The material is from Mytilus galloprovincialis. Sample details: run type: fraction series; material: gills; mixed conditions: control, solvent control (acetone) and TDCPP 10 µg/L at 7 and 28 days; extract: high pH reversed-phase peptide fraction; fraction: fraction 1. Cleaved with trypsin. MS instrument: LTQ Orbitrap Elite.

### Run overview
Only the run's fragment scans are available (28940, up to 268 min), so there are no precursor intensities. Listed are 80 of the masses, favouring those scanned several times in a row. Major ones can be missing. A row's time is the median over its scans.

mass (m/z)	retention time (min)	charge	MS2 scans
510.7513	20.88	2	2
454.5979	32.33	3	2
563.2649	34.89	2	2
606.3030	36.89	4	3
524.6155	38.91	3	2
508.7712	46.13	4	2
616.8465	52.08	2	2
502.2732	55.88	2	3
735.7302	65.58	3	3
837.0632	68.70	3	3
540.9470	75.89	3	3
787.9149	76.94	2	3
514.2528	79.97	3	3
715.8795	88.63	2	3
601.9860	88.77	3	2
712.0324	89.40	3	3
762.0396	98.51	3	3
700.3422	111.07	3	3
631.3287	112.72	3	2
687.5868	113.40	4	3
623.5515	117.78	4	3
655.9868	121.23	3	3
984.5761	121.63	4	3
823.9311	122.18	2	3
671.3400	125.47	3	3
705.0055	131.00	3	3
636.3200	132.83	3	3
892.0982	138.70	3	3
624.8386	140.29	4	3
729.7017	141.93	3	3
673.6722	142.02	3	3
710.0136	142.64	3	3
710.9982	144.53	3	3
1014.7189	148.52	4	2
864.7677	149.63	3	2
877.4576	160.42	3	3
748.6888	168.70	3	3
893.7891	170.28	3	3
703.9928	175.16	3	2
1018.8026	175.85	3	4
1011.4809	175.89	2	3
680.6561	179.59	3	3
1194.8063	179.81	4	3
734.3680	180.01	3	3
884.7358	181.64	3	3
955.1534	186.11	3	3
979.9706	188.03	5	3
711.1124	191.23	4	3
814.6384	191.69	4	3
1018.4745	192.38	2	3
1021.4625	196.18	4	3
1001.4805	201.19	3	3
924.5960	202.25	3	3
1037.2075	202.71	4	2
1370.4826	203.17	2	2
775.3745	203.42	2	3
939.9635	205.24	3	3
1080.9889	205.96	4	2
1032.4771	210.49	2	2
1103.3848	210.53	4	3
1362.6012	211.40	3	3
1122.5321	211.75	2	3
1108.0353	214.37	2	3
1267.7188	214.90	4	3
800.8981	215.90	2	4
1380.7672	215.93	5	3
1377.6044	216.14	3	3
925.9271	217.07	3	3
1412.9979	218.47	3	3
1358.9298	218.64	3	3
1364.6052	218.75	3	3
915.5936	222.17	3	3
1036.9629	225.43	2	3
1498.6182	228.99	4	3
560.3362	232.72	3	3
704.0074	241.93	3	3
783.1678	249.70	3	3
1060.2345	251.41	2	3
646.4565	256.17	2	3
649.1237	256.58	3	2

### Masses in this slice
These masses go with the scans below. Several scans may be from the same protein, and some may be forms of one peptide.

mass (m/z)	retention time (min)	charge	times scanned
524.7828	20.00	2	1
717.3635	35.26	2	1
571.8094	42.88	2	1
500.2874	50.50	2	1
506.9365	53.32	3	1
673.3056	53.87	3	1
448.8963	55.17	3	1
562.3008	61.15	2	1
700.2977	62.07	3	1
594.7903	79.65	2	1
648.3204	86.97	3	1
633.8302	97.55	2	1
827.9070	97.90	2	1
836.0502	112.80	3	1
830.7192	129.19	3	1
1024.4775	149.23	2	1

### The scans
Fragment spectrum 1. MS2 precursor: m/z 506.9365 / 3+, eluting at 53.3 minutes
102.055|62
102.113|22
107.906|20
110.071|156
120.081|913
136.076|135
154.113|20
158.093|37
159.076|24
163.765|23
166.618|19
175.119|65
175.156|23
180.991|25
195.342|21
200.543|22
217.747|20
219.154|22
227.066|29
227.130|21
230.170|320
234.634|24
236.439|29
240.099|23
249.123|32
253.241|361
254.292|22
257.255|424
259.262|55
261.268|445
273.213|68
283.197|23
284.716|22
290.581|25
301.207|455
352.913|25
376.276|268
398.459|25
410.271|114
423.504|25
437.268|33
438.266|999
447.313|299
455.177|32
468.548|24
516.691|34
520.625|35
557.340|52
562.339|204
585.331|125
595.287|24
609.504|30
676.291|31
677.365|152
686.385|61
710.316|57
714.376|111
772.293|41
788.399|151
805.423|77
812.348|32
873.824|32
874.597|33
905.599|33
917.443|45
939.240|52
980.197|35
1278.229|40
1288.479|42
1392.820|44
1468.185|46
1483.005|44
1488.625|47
Best match: [+229.1629]-AHFEQDDAK[+229.1629] 0.99
Interpreted peaks:
102.055 → immonium E
110.071 → immonium H
120.081 → immonium F
230.170 → tag ion
273.213 → a1
301.207 → b1
376.276 → y1
410.271 → a2
438.266 → b2
447.313 → y2
557.340 → a3
562.339 → y3
585.331 → b3
677.365 → y4
686.385 → a4
714.376 → b4
788.399 → y5-NH3
805.423 → y5
917.443 → y6-NH3

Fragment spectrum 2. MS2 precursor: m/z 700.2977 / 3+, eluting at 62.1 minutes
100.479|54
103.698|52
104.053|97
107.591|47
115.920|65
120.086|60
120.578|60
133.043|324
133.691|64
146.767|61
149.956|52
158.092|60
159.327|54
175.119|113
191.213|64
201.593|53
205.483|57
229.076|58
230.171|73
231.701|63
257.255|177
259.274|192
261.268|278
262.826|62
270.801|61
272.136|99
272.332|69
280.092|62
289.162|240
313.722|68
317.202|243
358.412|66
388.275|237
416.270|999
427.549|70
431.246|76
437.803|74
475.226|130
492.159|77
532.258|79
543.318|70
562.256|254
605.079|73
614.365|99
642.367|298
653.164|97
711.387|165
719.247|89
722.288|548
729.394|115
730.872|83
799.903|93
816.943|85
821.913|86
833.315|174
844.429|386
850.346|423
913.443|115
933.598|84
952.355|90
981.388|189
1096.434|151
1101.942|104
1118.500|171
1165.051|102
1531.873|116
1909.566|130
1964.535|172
Best match: [+229.1629]-SVPESDC[+57.0215]NMQC[+57.0215]SGENR 0.99
Interpreted peaks:
104.053 → immonium M
133.043 → immonium C(cam)
158.092 → y1-NH3
175.119 → y1
230.171 → tag ion
272.136 → y2-NH3
289.162 → y2
317.202 → b1
388.275 → a2
416.270 → b2
475.226 → y4
562.256 → y5
642.367 → b4
711.387 → b5-H2O
722.288 → y6
729.394 → b5
833.315 → y7-NH3
844.429 → b6
850.346 → y7
981.388 → y8
1118.500 → b8

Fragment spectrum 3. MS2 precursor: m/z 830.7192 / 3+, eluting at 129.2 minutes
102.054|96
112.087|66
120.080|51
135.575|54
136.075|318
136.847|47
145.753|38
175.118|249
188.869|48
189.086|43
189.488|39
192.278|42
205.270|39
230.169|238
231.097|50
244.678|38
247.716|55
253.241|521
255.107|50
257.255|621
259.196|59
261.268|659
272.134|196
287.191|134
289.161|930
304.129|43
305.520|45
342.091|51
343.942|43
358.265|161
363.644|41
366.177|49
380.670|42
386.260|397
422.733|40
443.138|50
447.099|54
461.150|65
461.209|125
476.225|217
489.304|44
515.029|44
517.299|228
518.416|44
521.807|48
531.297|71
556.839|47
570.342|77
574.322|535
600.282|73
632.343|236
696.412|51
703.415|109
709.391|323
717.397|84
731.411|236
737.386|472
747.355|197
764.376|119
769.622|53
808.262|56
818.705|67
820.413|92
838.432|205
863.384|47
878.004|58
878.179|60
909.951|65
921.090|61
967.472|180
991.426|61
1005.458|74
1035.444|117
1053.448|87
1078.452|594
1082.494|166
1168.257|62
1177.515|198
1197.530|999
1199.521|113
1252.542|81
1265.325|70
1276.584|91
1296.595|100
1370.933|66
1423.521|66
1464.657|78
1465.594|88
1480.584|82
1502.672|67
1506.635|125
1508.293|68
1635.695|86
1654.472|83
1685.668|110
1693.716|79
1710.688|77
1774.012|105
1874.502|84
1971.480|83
Best match: [+229.1629]-GVMGYTEDDVVSEDFRGDNR 0.99
Interpreted peaks:
102.054 → immonium E
112.087 → immonium R-NH3
120.080 → immonium F
136.075 → immonium Y
175.118 → y1
230.169 → tag ion
231.097 → internal TE
259.196 → a1
272.134 → y2-NH3
287.191 → b1
289.161 → y2
358.265 → a2
386.260 → b2
461.150 → internal TEDD
461.209 → y4
476.225 → internal DFRG
489.304 → a3
517.299 → b3
574.322 → b4
600.282 → y5-NH3
709.391 → a5
737.386 → b5
747.355 → y6-NH3
764.376 → y6
820.413 → b6-H2O
838.432 → b6
967.472 → b7
991.426 → y8-NH3
1078.452 → y9-NH3
1082.494 → b8
1177.515 → y10-NH3
1197.530 → b9
1276.584 → y11-NH3
1296.595 → b10
1506.635 → y13-NH3
1635.695 → y14-NH3

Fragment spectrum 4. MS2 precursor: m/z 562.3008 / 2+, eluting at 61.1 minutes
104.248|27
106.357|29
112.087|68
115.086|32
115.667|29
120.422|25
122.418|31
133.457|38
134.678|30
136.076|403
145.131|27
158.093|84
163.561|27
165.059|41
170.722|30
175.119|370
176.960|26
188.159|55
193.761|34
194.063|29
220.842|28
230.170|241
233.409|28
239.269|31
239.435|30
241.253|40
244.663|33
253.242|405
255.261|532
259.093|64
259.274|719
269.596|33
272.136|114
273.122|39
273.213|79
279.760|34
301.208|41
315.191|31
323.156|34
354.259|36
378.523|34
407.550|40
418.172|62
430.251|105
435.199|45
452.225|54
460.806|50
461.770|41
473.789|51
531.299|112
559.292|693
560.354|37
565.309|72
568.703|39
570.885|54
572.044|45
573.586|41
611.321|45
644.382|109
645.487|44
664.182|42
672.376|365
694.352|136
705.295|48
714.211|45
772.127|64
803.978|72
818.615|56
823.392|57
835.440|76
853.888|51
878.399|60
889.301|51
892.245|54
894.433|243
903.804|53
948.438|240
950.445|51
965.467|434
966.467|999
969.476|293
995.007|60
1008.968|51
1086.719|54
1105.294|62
Best match: [+229.1629]-AEEIYNR 0.99
Interpreted peaks:
112.087 → immonium R-NH3
136.076 → immonium Y
158.093 → y1-NH3
175.119 → y1
230.170 → tag ion
272.136 → y2-NH3
273.213 → a1
301.208 → b1
430.251 → b2
435.199 → y3-NH3
452.225 → y3
531.299 → a3
559.292 → b3
565.309 → y4
644.382 → a4
672.376 → b4
694.352 → y5
823.392 → y6
835.440 → b5

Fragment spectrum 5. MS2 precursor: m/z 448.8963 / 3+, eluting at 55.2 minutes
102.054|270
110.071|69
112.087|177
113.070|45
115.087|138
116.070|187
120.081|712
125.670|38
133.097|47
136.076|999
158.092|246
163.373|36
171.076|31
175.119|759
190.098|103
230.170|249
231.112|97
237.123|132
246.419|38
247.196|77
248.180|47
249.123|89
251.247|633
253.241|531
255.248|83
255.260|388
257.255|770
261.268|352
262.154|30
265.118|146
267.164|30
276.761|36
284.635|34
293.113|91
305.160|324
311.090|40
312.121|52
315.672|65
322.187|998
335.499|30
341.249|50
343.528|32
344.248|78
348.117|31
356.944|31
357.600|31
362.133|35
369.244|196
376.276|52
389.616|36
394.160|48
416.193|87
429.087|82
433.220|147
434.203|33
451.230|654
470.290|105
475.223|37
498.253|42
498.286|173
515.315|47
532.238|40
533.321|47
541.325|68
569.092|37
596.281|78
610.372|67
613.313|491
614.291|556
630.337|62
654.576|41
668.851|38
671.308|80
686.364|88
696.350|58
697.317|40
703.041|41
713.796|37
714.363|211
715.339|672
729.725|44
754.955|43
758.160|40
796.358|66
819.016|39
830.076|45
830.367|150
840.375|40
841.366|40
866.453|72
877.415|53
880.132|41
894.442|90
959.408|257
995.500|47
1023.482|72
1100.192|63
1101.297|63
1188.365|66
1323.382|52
Best match: [+229.1629]-REDTYEFR 0.99
Interpreted peaks:
102.054 → immonium E
112.087 → immonium R-NH3
120.081 → immonium F
136.076 → immonium Y
158.092 → y1-NH3
175.119 → y1
230.170 → tag ion
237.123 → internal TY-CO
265.118 → internal TY
293.113 → internal YE
305.160 → y2-NH3
315.672 → b3^2
322.187 → y2
394.160 → internal TYE
433.220 → y3-H2O
434.203 → y3-NH3
451.230 → y3
498.286 → b2-NH3
515.315 → b2
596.281 → y4-H2O
613.313 → b3-NH3
614.291 → y4
630.337 → b3
714.363 → b4-NH3
715.339 → y5
830.367 → y6
866.453 → a5
877.415 → b5-NH3
894.442 → b5
959.408 → y7
995.500 → a6
1023.482 → b6

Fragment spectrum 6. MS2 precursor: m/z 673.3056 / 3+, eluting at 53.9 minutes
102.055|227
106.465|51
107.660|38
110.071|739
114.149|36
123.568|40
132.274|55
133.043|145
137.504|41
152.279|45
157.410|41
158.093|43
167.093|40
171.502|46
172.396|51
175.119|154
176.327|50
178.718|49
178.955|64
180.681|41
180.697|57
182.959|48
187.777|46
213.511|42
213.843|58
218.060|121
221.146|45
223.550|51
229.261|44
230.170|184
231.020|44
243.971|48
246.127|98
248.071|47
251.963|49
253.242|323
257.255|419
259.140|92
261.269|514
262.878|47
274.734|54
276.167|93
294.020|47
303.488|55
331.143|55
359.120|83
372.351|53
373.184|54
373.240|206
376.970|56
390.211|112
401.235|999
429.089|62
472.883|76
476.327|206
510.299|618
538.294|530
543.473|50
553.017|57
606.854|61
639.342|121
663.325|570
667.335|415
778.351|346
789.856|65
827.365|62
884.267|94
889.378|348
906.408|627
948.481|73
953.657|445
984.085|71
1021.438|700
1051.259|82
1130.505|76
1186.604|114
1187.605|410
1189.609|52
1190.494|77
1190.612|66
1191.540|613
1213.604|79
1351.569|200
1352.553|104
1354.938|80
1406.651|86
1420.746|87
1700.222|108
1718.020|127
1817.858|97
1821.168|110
Best match: [+229.1629]-GGGHEC[+57.0215]GIDQDC[+57.0215]INTR 0.99
Interpreted peaks:
102.055 → immonium E
110.071 → immonium H
133.043 → immonium C(cam)
158.093 → y1-NH3
175.119 → y1
218.060 → internal C[+57.0215]G
230.170 → tag ion
259.140 → y2-NH3
276.167 → y2
331.143 → internal C[+57.0215]GI
359.120 → internal DQD
373.184 → y3-NH3
373.240 → a3
390.211 → y3
401.235 → b3
510.299 → a4
538.294 → b4
639.342 → a5
663.325 → y5
667.335 → b5
778.351 → y6
827.365 → b6
889.378 → y7-NH3
906.408 → y7
1021.438 → y8
1191.540 → y10
1351.569 → y11

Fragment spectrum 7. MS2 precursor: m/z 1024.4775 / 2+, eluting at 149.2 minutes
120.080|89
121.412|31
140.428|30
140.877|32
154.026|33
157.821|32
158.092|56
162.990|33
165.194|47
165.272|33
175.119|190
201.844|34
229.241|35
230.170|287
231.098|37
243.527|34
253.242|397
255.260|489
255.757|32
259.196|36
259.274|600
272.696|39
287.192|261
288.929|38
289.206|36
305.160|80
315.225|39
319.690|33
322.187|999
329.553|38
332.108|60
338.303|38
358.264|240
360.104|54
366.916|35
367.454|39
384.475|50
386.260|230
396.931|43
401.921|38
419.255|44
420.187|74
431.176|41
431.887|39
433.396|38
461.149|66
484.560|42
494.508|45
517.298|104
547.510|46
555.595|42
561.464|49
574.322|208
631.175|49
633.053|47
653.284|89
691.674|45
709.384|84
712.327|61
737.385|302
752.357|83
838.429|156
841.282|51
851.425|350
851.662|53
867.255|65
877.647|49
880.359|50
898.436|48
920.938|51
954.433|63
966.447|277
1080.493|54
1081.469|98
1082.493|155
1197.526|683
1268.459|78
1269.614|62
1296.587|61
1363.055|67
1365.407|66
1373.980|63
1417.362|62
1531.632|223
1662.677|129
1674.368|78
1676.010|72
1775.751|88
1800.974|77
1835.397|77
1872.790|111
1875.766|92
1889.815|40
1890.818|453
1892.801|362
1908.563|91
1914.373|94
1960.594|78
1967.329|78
Relative to scan 3, this peptide measures about 442.20 Da lighter. The peaks in common include that scan's b3, b4, b5, b6, b8, b9, b10 and y1. Shifted by that mass: scan 3's y6 to 322.187 (y2 here).
Best match: [+229.1629]-GVMGYTEDDVVSEDFR 0.99
Interpreted peaks:
120.080 → immonium F
158.092 → y1-NH3
175.119 → y1
230.170 → tag ion
231.098 → internal TE
259.196 → a1
287.192 → b1
305.160 → y2-NH3
322.187 → y2
332.108 → internal SED
358.264 → a2
360.104 → internal EDD
386.260 → b2
420.187 → y3-NH3
431.176 → internal VSED
461.149 → internal TEDD
517.298 → b3
574.322 → b4
653.284 → y5
709.384 → a5
737.385 → b5
752.357 → y6
838.429 → b6
851.425 → y7
966.447 → y8
1081.469 → y9
1082.493 → b8
1197.526 → b9
1296.587 → b10
1531.632 → y13
1662.677 → y14

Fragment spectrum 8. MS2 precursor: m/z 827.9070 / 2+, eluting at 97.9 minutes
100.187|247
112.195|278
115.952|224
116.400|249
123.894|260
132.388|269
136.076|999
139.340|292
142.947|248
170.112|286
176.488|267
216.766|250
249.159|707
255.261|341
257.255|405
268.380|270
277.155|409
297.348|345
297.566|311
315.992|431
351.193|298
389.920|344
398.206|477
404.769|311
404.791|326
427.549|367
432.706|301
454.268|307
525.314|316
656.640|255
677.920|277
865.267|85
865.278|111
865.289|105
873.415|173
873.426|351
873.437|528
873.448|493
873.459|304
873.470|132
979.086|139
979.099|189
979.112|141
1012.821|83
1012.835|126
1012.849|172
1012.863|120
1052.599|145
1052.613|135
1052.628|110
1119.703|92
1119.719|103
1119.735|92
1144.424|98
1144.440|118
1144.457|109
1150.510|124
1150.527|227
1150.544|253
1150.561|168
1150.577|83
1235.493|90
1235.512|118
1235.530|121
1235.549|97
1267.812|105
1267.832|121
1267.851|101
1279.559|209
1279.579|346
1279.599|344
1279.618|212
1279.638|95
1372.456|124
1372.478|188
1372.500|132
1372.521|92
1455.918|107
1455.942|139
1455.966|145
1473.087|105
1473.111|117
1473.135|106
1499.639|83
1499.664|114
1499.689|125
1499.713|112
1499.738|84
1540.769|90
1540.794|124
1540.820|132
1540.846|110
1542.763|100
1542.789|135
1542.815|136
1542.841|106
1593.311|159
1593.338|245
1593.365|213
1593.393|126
Best match: unidentified

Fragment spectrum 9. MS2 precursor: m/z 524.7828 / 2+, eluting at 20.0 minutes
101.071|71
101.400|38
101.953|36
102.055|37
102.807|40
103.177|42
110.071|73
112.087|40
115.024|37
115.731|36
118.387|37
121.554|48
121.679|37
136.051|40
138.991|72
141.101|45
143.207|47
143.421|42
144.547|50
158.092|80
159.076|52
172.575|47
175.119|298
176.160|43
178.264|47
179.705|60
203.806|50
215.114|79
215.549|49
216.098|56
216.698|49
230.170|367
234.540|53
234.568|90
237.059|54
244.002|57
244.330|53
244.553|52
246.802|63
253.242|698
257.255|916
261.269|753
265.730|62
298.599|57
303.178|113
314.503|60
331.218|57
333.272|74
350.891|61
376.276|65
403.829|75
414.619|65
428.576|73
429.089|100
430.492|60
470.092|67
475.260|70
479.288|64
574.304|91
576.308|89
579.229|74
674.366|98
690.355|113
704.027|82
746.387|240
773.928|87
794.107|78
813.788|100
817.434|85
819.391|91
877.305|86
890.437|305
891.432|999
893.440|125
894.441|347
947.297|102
Best match: [+229.1629]-ENTATAGR 0.85
Interpreted peaks:
102.055 → immonium E
112.087 → immonium R-NH3
158.092 → y1-NH3
175.119 → y1
215.114 → y2-NH3
230.170 → tag ion
303.178 → y3
331.218 → a1
475.260 → y5
574.304 → b3
576.308 → y6
690.355 → y7
746.387 → b5
817.434 → b6

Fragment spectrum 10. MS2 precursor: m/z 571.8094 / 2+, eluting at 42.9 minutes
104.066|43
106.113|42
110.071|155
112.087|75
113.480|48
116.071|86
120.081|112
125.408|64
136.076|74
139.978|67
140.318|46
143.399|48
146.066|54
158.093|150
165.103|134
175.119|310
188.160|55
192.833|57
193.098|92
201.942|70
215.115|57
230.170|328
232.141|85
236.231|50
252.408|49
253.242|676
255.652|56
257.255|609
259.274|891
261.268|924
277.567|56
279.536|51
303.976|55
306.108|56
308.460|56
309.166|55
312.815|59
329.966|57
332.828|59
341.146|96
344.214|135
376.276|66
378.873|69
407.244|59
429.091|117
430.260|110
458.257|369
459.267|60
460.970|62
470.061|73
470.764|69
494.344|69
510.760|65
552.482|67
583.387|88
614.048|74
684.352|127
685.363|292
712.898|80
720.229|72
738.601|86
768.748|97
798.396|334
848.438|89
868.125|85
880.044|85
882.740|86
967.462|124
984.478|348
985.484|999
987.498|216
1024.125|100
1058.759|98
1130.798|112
Best match: [+229.1629]-NNPENLGR 0.85
Interpreted peaks:
112.087 → immonium R-NH3
158.093 → y1-NH3
175.119 → y1
215.115 → y2-NH3
230.170 → tag ion
232.141 → y2
344.214 → b1
430.260 → a2
458.257 → b2
459.267 → y4
684.352 → b4
685.363 → y6
798.396 → b5

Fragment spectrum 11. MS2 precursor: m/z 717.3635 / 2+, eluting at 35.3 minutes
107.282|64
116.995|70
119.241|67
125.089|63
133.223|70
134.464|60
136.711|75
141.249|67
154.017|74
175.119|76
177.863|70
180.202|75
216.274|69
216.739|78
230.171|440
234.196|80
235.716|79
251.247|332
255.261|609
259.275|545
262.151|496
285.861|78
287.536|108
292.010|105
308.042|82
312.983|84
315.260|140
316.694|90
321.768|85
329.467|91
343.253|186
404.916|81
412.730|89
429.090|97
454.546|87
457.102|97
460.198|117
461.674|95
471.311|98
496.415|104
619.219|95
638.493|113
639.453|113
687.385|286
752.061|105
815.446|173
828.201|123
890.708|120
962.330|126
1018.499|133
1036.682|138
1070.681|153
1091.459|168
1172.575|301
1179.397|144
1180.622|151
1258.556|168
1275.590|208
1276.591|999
Best match: [+229.1629]-LQSEQQNDSR 0.80
Interpreted peaks:
175.119 → y1
230.171 → tag ion
262.151 → y2
315.260 → a1
343.253 → b1
471.311 → b2
687.385 → b4
815.446 → b5
1091.459 → y9
1172.575 → b8

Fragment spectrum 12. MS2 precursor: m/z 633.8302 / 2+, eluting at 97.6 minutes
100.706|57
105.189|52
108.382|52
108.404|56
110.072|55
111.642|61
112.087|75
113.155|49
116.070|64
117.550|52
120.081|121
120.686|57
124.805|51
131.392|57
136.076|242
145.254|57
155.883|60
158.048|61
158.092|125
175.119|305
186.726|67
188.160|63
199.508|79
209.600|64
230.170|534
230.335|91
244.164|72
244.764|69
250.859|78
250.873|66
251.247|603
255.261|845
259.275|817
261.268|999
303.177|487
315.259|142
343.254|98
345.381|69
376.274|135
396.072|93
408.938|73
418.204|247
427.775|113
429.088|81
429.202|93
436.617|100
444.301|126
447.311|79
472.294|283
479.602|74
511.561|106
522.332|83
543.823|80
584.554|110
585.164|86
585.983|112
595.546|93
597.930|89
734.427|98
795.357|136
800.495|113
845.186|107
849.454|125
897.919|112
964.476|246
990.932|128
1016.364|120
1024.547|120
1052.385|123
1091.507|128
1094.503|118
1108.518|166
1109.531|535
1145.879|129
Best match: [+229.1629]-LEYVDDAGR 0.98
Interpreted peaks:
112.087 → immonium R-NH3
136.076 → immonium Y
158.092 → y1-NH3
175.119 → y1
230.170 → tag ion
303.177 → y3
315.259 → a1
343.254 → b1
418.204 → y4
444.301 → a2
472.294 → b2
734.427 → b4
795.357 → y7
849.454 → b5
964.476 → b6

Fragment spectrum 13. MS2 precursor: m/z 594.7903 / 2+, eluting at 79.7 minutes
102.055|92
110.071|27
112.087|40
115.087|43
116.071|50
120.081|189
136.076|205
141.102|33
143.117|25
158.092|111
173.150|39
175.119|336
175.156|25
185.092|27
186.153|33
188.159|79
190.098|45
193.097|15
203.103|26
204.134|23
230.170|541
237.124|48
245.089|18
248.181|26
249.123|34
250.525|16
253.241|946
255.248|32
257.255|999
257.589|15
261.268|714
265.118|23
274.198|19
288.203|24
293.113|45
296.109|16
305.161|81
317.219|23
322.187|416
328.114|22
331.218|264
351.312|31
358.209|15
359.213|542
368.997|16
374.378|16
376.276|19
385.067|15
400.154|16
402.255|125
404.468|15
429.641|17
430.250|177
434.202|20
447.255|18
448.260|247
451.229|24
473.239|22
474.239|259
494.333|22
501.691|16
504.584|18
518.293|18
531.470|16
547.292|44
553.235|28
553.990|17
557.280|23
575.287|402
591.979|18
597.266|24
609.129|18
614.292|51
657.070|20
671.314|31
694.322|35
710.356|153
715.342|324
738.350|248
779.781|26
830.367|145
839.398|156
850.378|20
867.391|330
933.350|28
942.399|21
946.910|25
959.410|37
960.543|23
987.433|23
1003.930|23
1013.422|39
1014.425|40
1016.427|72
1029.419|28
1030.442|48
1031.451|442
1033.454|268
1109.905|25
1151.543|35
Against scan 5, this peptide measures about 156.10 Da lighter. Shared peaks include scan 5's y1, y2, y3, y4, y5 and y6. Shifted by that mass: scan 5's b2 to 359.213 (b1 here), b3 to 474.239 (b2 here), b5 to 738.350 (b4 here), b6 to 867.391 (b5 here).
Best match: [+229.1629]-EDTYEFR 0.99
Interpreted peaks:
102.055 → immonium E
112.087 → immonium R-NH3
120.081 → immonium F
136.076 → immonium Y
158.092 → y1-NH3
175.119 → y1
230.170 → tag ion
305.161 → y2-NH3
322.187 → y2
331.218 → a1
359.213 → b1
434.202 → y3-NH3
451.229 → y3
474.239 → b2
547.292 → a3
557.280 → b3-H2O
575.287 → b3
597.266 → y4-NH3
614.292 → y4
710.356 → a4
715.342 → y5
738.350 → b4
830.367 → y6
839.398 → a5
867.391 → b5

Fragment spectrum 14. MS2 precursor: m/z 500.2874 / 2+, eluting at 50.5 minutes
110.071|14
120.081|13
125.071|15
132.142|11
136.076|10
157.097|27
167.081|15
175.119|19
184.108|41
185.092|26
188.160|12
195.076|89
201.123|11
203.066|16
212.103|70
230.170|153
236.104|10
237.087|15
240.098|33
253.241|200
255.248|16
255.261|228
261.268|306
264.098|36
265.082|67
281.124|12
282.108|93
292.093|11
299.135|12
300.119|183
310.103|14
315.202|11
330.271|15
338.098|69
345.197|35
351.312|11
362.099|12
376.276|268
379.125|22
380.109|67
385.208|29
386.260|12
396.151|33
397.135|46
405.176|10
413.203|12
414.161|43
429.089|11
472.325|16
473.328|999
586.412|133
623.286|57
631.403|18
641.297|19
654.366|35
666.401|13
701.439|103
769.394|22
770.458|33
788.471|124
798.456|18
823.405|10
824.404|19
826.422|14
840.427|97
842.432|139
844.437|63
Best match: NPSDLPK[+229.1629] 0.98
Interpreted peaks:
157.097 → internal PS-CO
167.081 → internal PS-H2O
184.108 → a2
185.092 → internal PS
195.076 → b2-NH3
203.066 → internal SD
212.103 → b2
230.170 → tag ion
281.124 → b3-H2O
282.108 → b3-NH3
299.135 → b3
300.119 → internal PSD
376.276 → y1
396.151 → b4-H2O
397.135 → b4-NH3
413.203 → internal PSDL
414.161 → b4
473.328 → y2
586.412 → y3
701.439 → y4
770.458 → y5-H2O
788.471 → y5

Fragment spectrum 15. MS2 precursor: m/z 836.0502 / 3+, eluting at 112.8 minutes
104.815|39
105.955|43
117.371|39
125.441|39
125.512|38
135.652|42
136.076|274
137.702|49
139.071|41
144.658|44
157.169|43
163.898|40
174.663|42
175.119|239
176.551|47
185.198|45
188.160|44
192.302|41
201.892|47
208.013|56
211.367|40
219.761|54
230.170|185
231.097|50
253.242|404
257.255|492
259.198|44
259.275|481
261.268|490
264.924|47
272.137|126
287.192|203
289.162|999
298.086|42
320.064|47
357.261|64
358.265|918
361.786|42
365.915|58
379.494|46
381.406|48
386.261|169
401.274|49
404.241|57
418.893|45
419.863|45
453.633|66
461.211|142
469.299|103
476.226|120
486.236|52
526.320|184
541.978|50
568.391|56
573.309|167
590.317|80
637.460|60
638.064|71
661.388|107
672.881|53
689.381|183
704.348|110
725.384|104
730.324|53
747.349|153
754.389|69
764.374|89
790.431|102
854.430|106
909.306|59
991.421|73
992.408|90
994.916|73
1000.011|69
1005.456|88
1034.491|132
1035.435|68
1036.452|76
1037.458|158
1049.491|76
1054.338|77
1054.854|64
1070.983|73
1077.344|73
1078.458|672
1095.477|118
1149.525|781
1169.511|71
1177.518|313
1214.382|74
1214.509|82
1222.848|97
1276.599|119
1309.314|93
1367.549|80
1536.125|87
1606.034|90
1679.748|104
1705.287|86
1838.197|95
Compared with scan 3, the neutral mass is about 15.99 Da heavier. Recurring here: scan 3's b1, b2, y1, y2, y4 and y6. Moved by the same mass: that scan's b4 to 590.317, b6 to 854.430.
Best match: [+229.1629]-GVM[+15.9949]GYTEDDVVSEDFRGDNR 0.90
Interpreted peaks:
136.076 → immonium Y
175.119 → y1
230.170 → tag ion
259.198 → a1
272.137 → y2-NH3
287.192 → b1
289.162 → y2
358.265 → a2
386.261 → b2
461.211 → y4
469.299 → b3-CH4SO
476.226 → internal DFRG
526.320 → b4-CH4SO
590.317 → b4
689.381 → b5-CH4SO
747.349 → y6-NH3
764.374 → y6
790.431 → b6-CH4SO
854.430 → b6
991.421 → y8-NH3
1078.458 → y9-NH3
1095.477 → y9
1149.525 → b9-CH4SO
1177.518 → y10-NH3
1276.599 → y11-NH3

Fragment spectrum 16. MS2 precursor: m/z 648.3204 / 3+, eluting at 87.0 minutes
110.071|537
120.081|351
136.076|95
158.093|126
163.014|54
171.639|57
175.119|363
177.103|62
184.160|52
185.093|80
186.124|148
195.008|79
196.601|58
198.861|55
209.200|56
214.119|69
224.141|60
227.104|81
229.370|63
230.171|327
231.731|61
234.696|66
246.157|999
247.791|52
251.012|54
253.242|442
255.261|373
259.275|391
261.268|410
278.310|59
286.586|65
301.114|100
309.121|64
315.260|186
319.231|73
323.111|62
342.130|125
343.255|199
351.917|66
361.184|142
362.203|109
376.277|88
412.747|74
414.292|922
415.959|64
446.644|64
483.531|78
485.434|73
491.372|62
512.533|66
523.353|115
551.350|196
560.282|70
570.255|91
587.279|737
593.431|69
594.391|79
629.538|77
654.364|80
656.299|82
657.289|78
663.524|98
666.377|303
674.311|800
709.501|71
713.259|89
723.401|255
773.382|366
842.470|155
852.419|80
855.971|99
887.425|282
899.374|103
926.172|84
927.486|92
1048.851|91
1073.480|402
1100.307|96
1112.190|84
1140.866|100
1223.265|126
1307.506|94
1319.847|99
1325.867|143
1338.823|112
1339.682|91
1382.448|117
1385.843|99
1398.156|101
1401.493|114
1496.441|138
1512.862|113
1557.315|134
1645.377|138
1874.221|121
Best match: [+229.1629]-IAHDGFGENVSPEDAR 0.99
Interpreted peaks:
110.071 → immonium H
120.081 → immonium F
158.093 → y1-NH3
175.119 → y1
185.093 → internal SP
186.124 → internal NV-CO
214.119 → internal NV
227.104 → internal PE
230.171 → tag ion
246.157 → y2
301.114 → internal GEN
315.260 → a1
342.130 → internal PED
343.255 → b1
361.184 → y3
362.203 → b5^2
414.292 → b2
523.353 → a3
551.350 → b3
570.255 → y5-NH3
587.279 → y5
656.299 → y6-H2O
657.289 → y6-NH3
666.377 → b4
674.311 → y6
723.401 → b5
773.382 → y7
887.425 → y8
927.486 → b7
1073.480 → y10

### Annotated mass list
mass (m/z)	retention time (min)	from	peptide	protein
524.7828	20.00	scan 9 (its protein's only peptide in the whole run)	[+229.1629]-ENTATAGR	Uncharacterized protein (A0A8B6BJD9) (rests on one peptide)
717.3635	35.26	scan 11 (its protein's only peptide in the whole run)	[+229.1629]-LQSEQQNDSR (uncertain)	Uncharacterized protein (A0A8B6FGW0), if the peptide is right (rests on one peptide)
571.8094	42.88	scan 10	[+229.1629]-NNPENLGR	Transglutaminase-like domain-containing protein (A0A8B6H439)
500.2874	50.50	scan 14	NPSDLPK[+229.1629]	Elongation factor 2 (A0A8B6EYD8)
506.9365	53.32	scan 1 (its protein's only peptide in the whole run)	[+229.1629]-AHFEQDDAK[+229.1629]	Prostaglandin-H2 D-isomerase / glutathione transferase (A0A8B6DM93) (rests on one peptide)
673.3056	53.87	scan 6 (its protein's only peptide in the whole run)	[+229.1629]-GGGHEC[+57.0215]GIDQDC[+57.0215]INTR	Fibulin 1/2 (A0A8B6H7I9) (rests on one peptide)
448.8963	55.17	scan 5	[+229.1629]-REDTYEFR	Beta/gamma crystallin 'Greek key' domain-containing protein (A0A8B6BM26)
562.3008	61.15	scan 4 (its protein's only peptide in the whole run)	[+229.1629]-AEEIYNR	Uncharacterized protein (A0A8B6GZK4) (rests on one peptide)
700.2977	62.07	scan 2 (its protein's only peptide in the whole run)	[+229.1629]-SVPESDC[+57.0215]NMQC[+57.0215]SGENR	a variant or close relative of WSC domain-containing protein (A0A3L5TS35) (rests on one peptide)
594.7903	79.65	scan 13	[+229.1629]-EDTYEFR	Beta/gamma crystallin 'Greek key' domain-containing protein (A0A8B6BM26)
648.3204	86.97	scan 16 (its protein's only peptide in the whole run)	[+229.1629]-IAHDGFGENVSPEDAR	VWFA domain-containing protein (A0A8B6GEK1) (rests on one peptide)
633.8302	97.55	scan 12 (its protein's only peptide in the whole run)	[+229.1629]-LEYVDDAGR	U4/U6.U5 tri-snRNP-associated protein 1 (A0A8B6HLF4) (rests on one peptide)
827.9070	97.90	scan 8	unknown	-
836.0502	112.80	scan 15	[+229.1629]-GVM[+15.9949]GYTEDDVVSEDFRGDNR	Glyceraldehyde-3-phosphate dehydrogenase (A0A8B6DZ81)
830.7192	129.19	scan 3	[+229.1629]-GVMGYTEDDVVSEDFRGDNR	Glyceraldehyde-3-phosphate dehydrogenase (A0A8B6DZ81)
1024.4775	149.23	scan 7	[+229.1629]-GVMGYTEDDVVSEDFR	Glyceraldehyde-3-phosphate dehydrogenase (A0A8B6DZ81)

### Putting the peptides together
- Scans 3, 7 and 15: 2 peptides of Glyceraldehyde-3-phosphate dehydrogenase (MGAL_10B004219, A0A8B6DZ81). These scans cover residues 270-289 of its 335 residues.
- Scans 5 and 13: 2 peptides of Beta/gamma crystallin 'Greek key' domain-containing protein (MGAL_10B016810, A0A8B6BM26). These scans cover residues 246-253 of its 372 residues.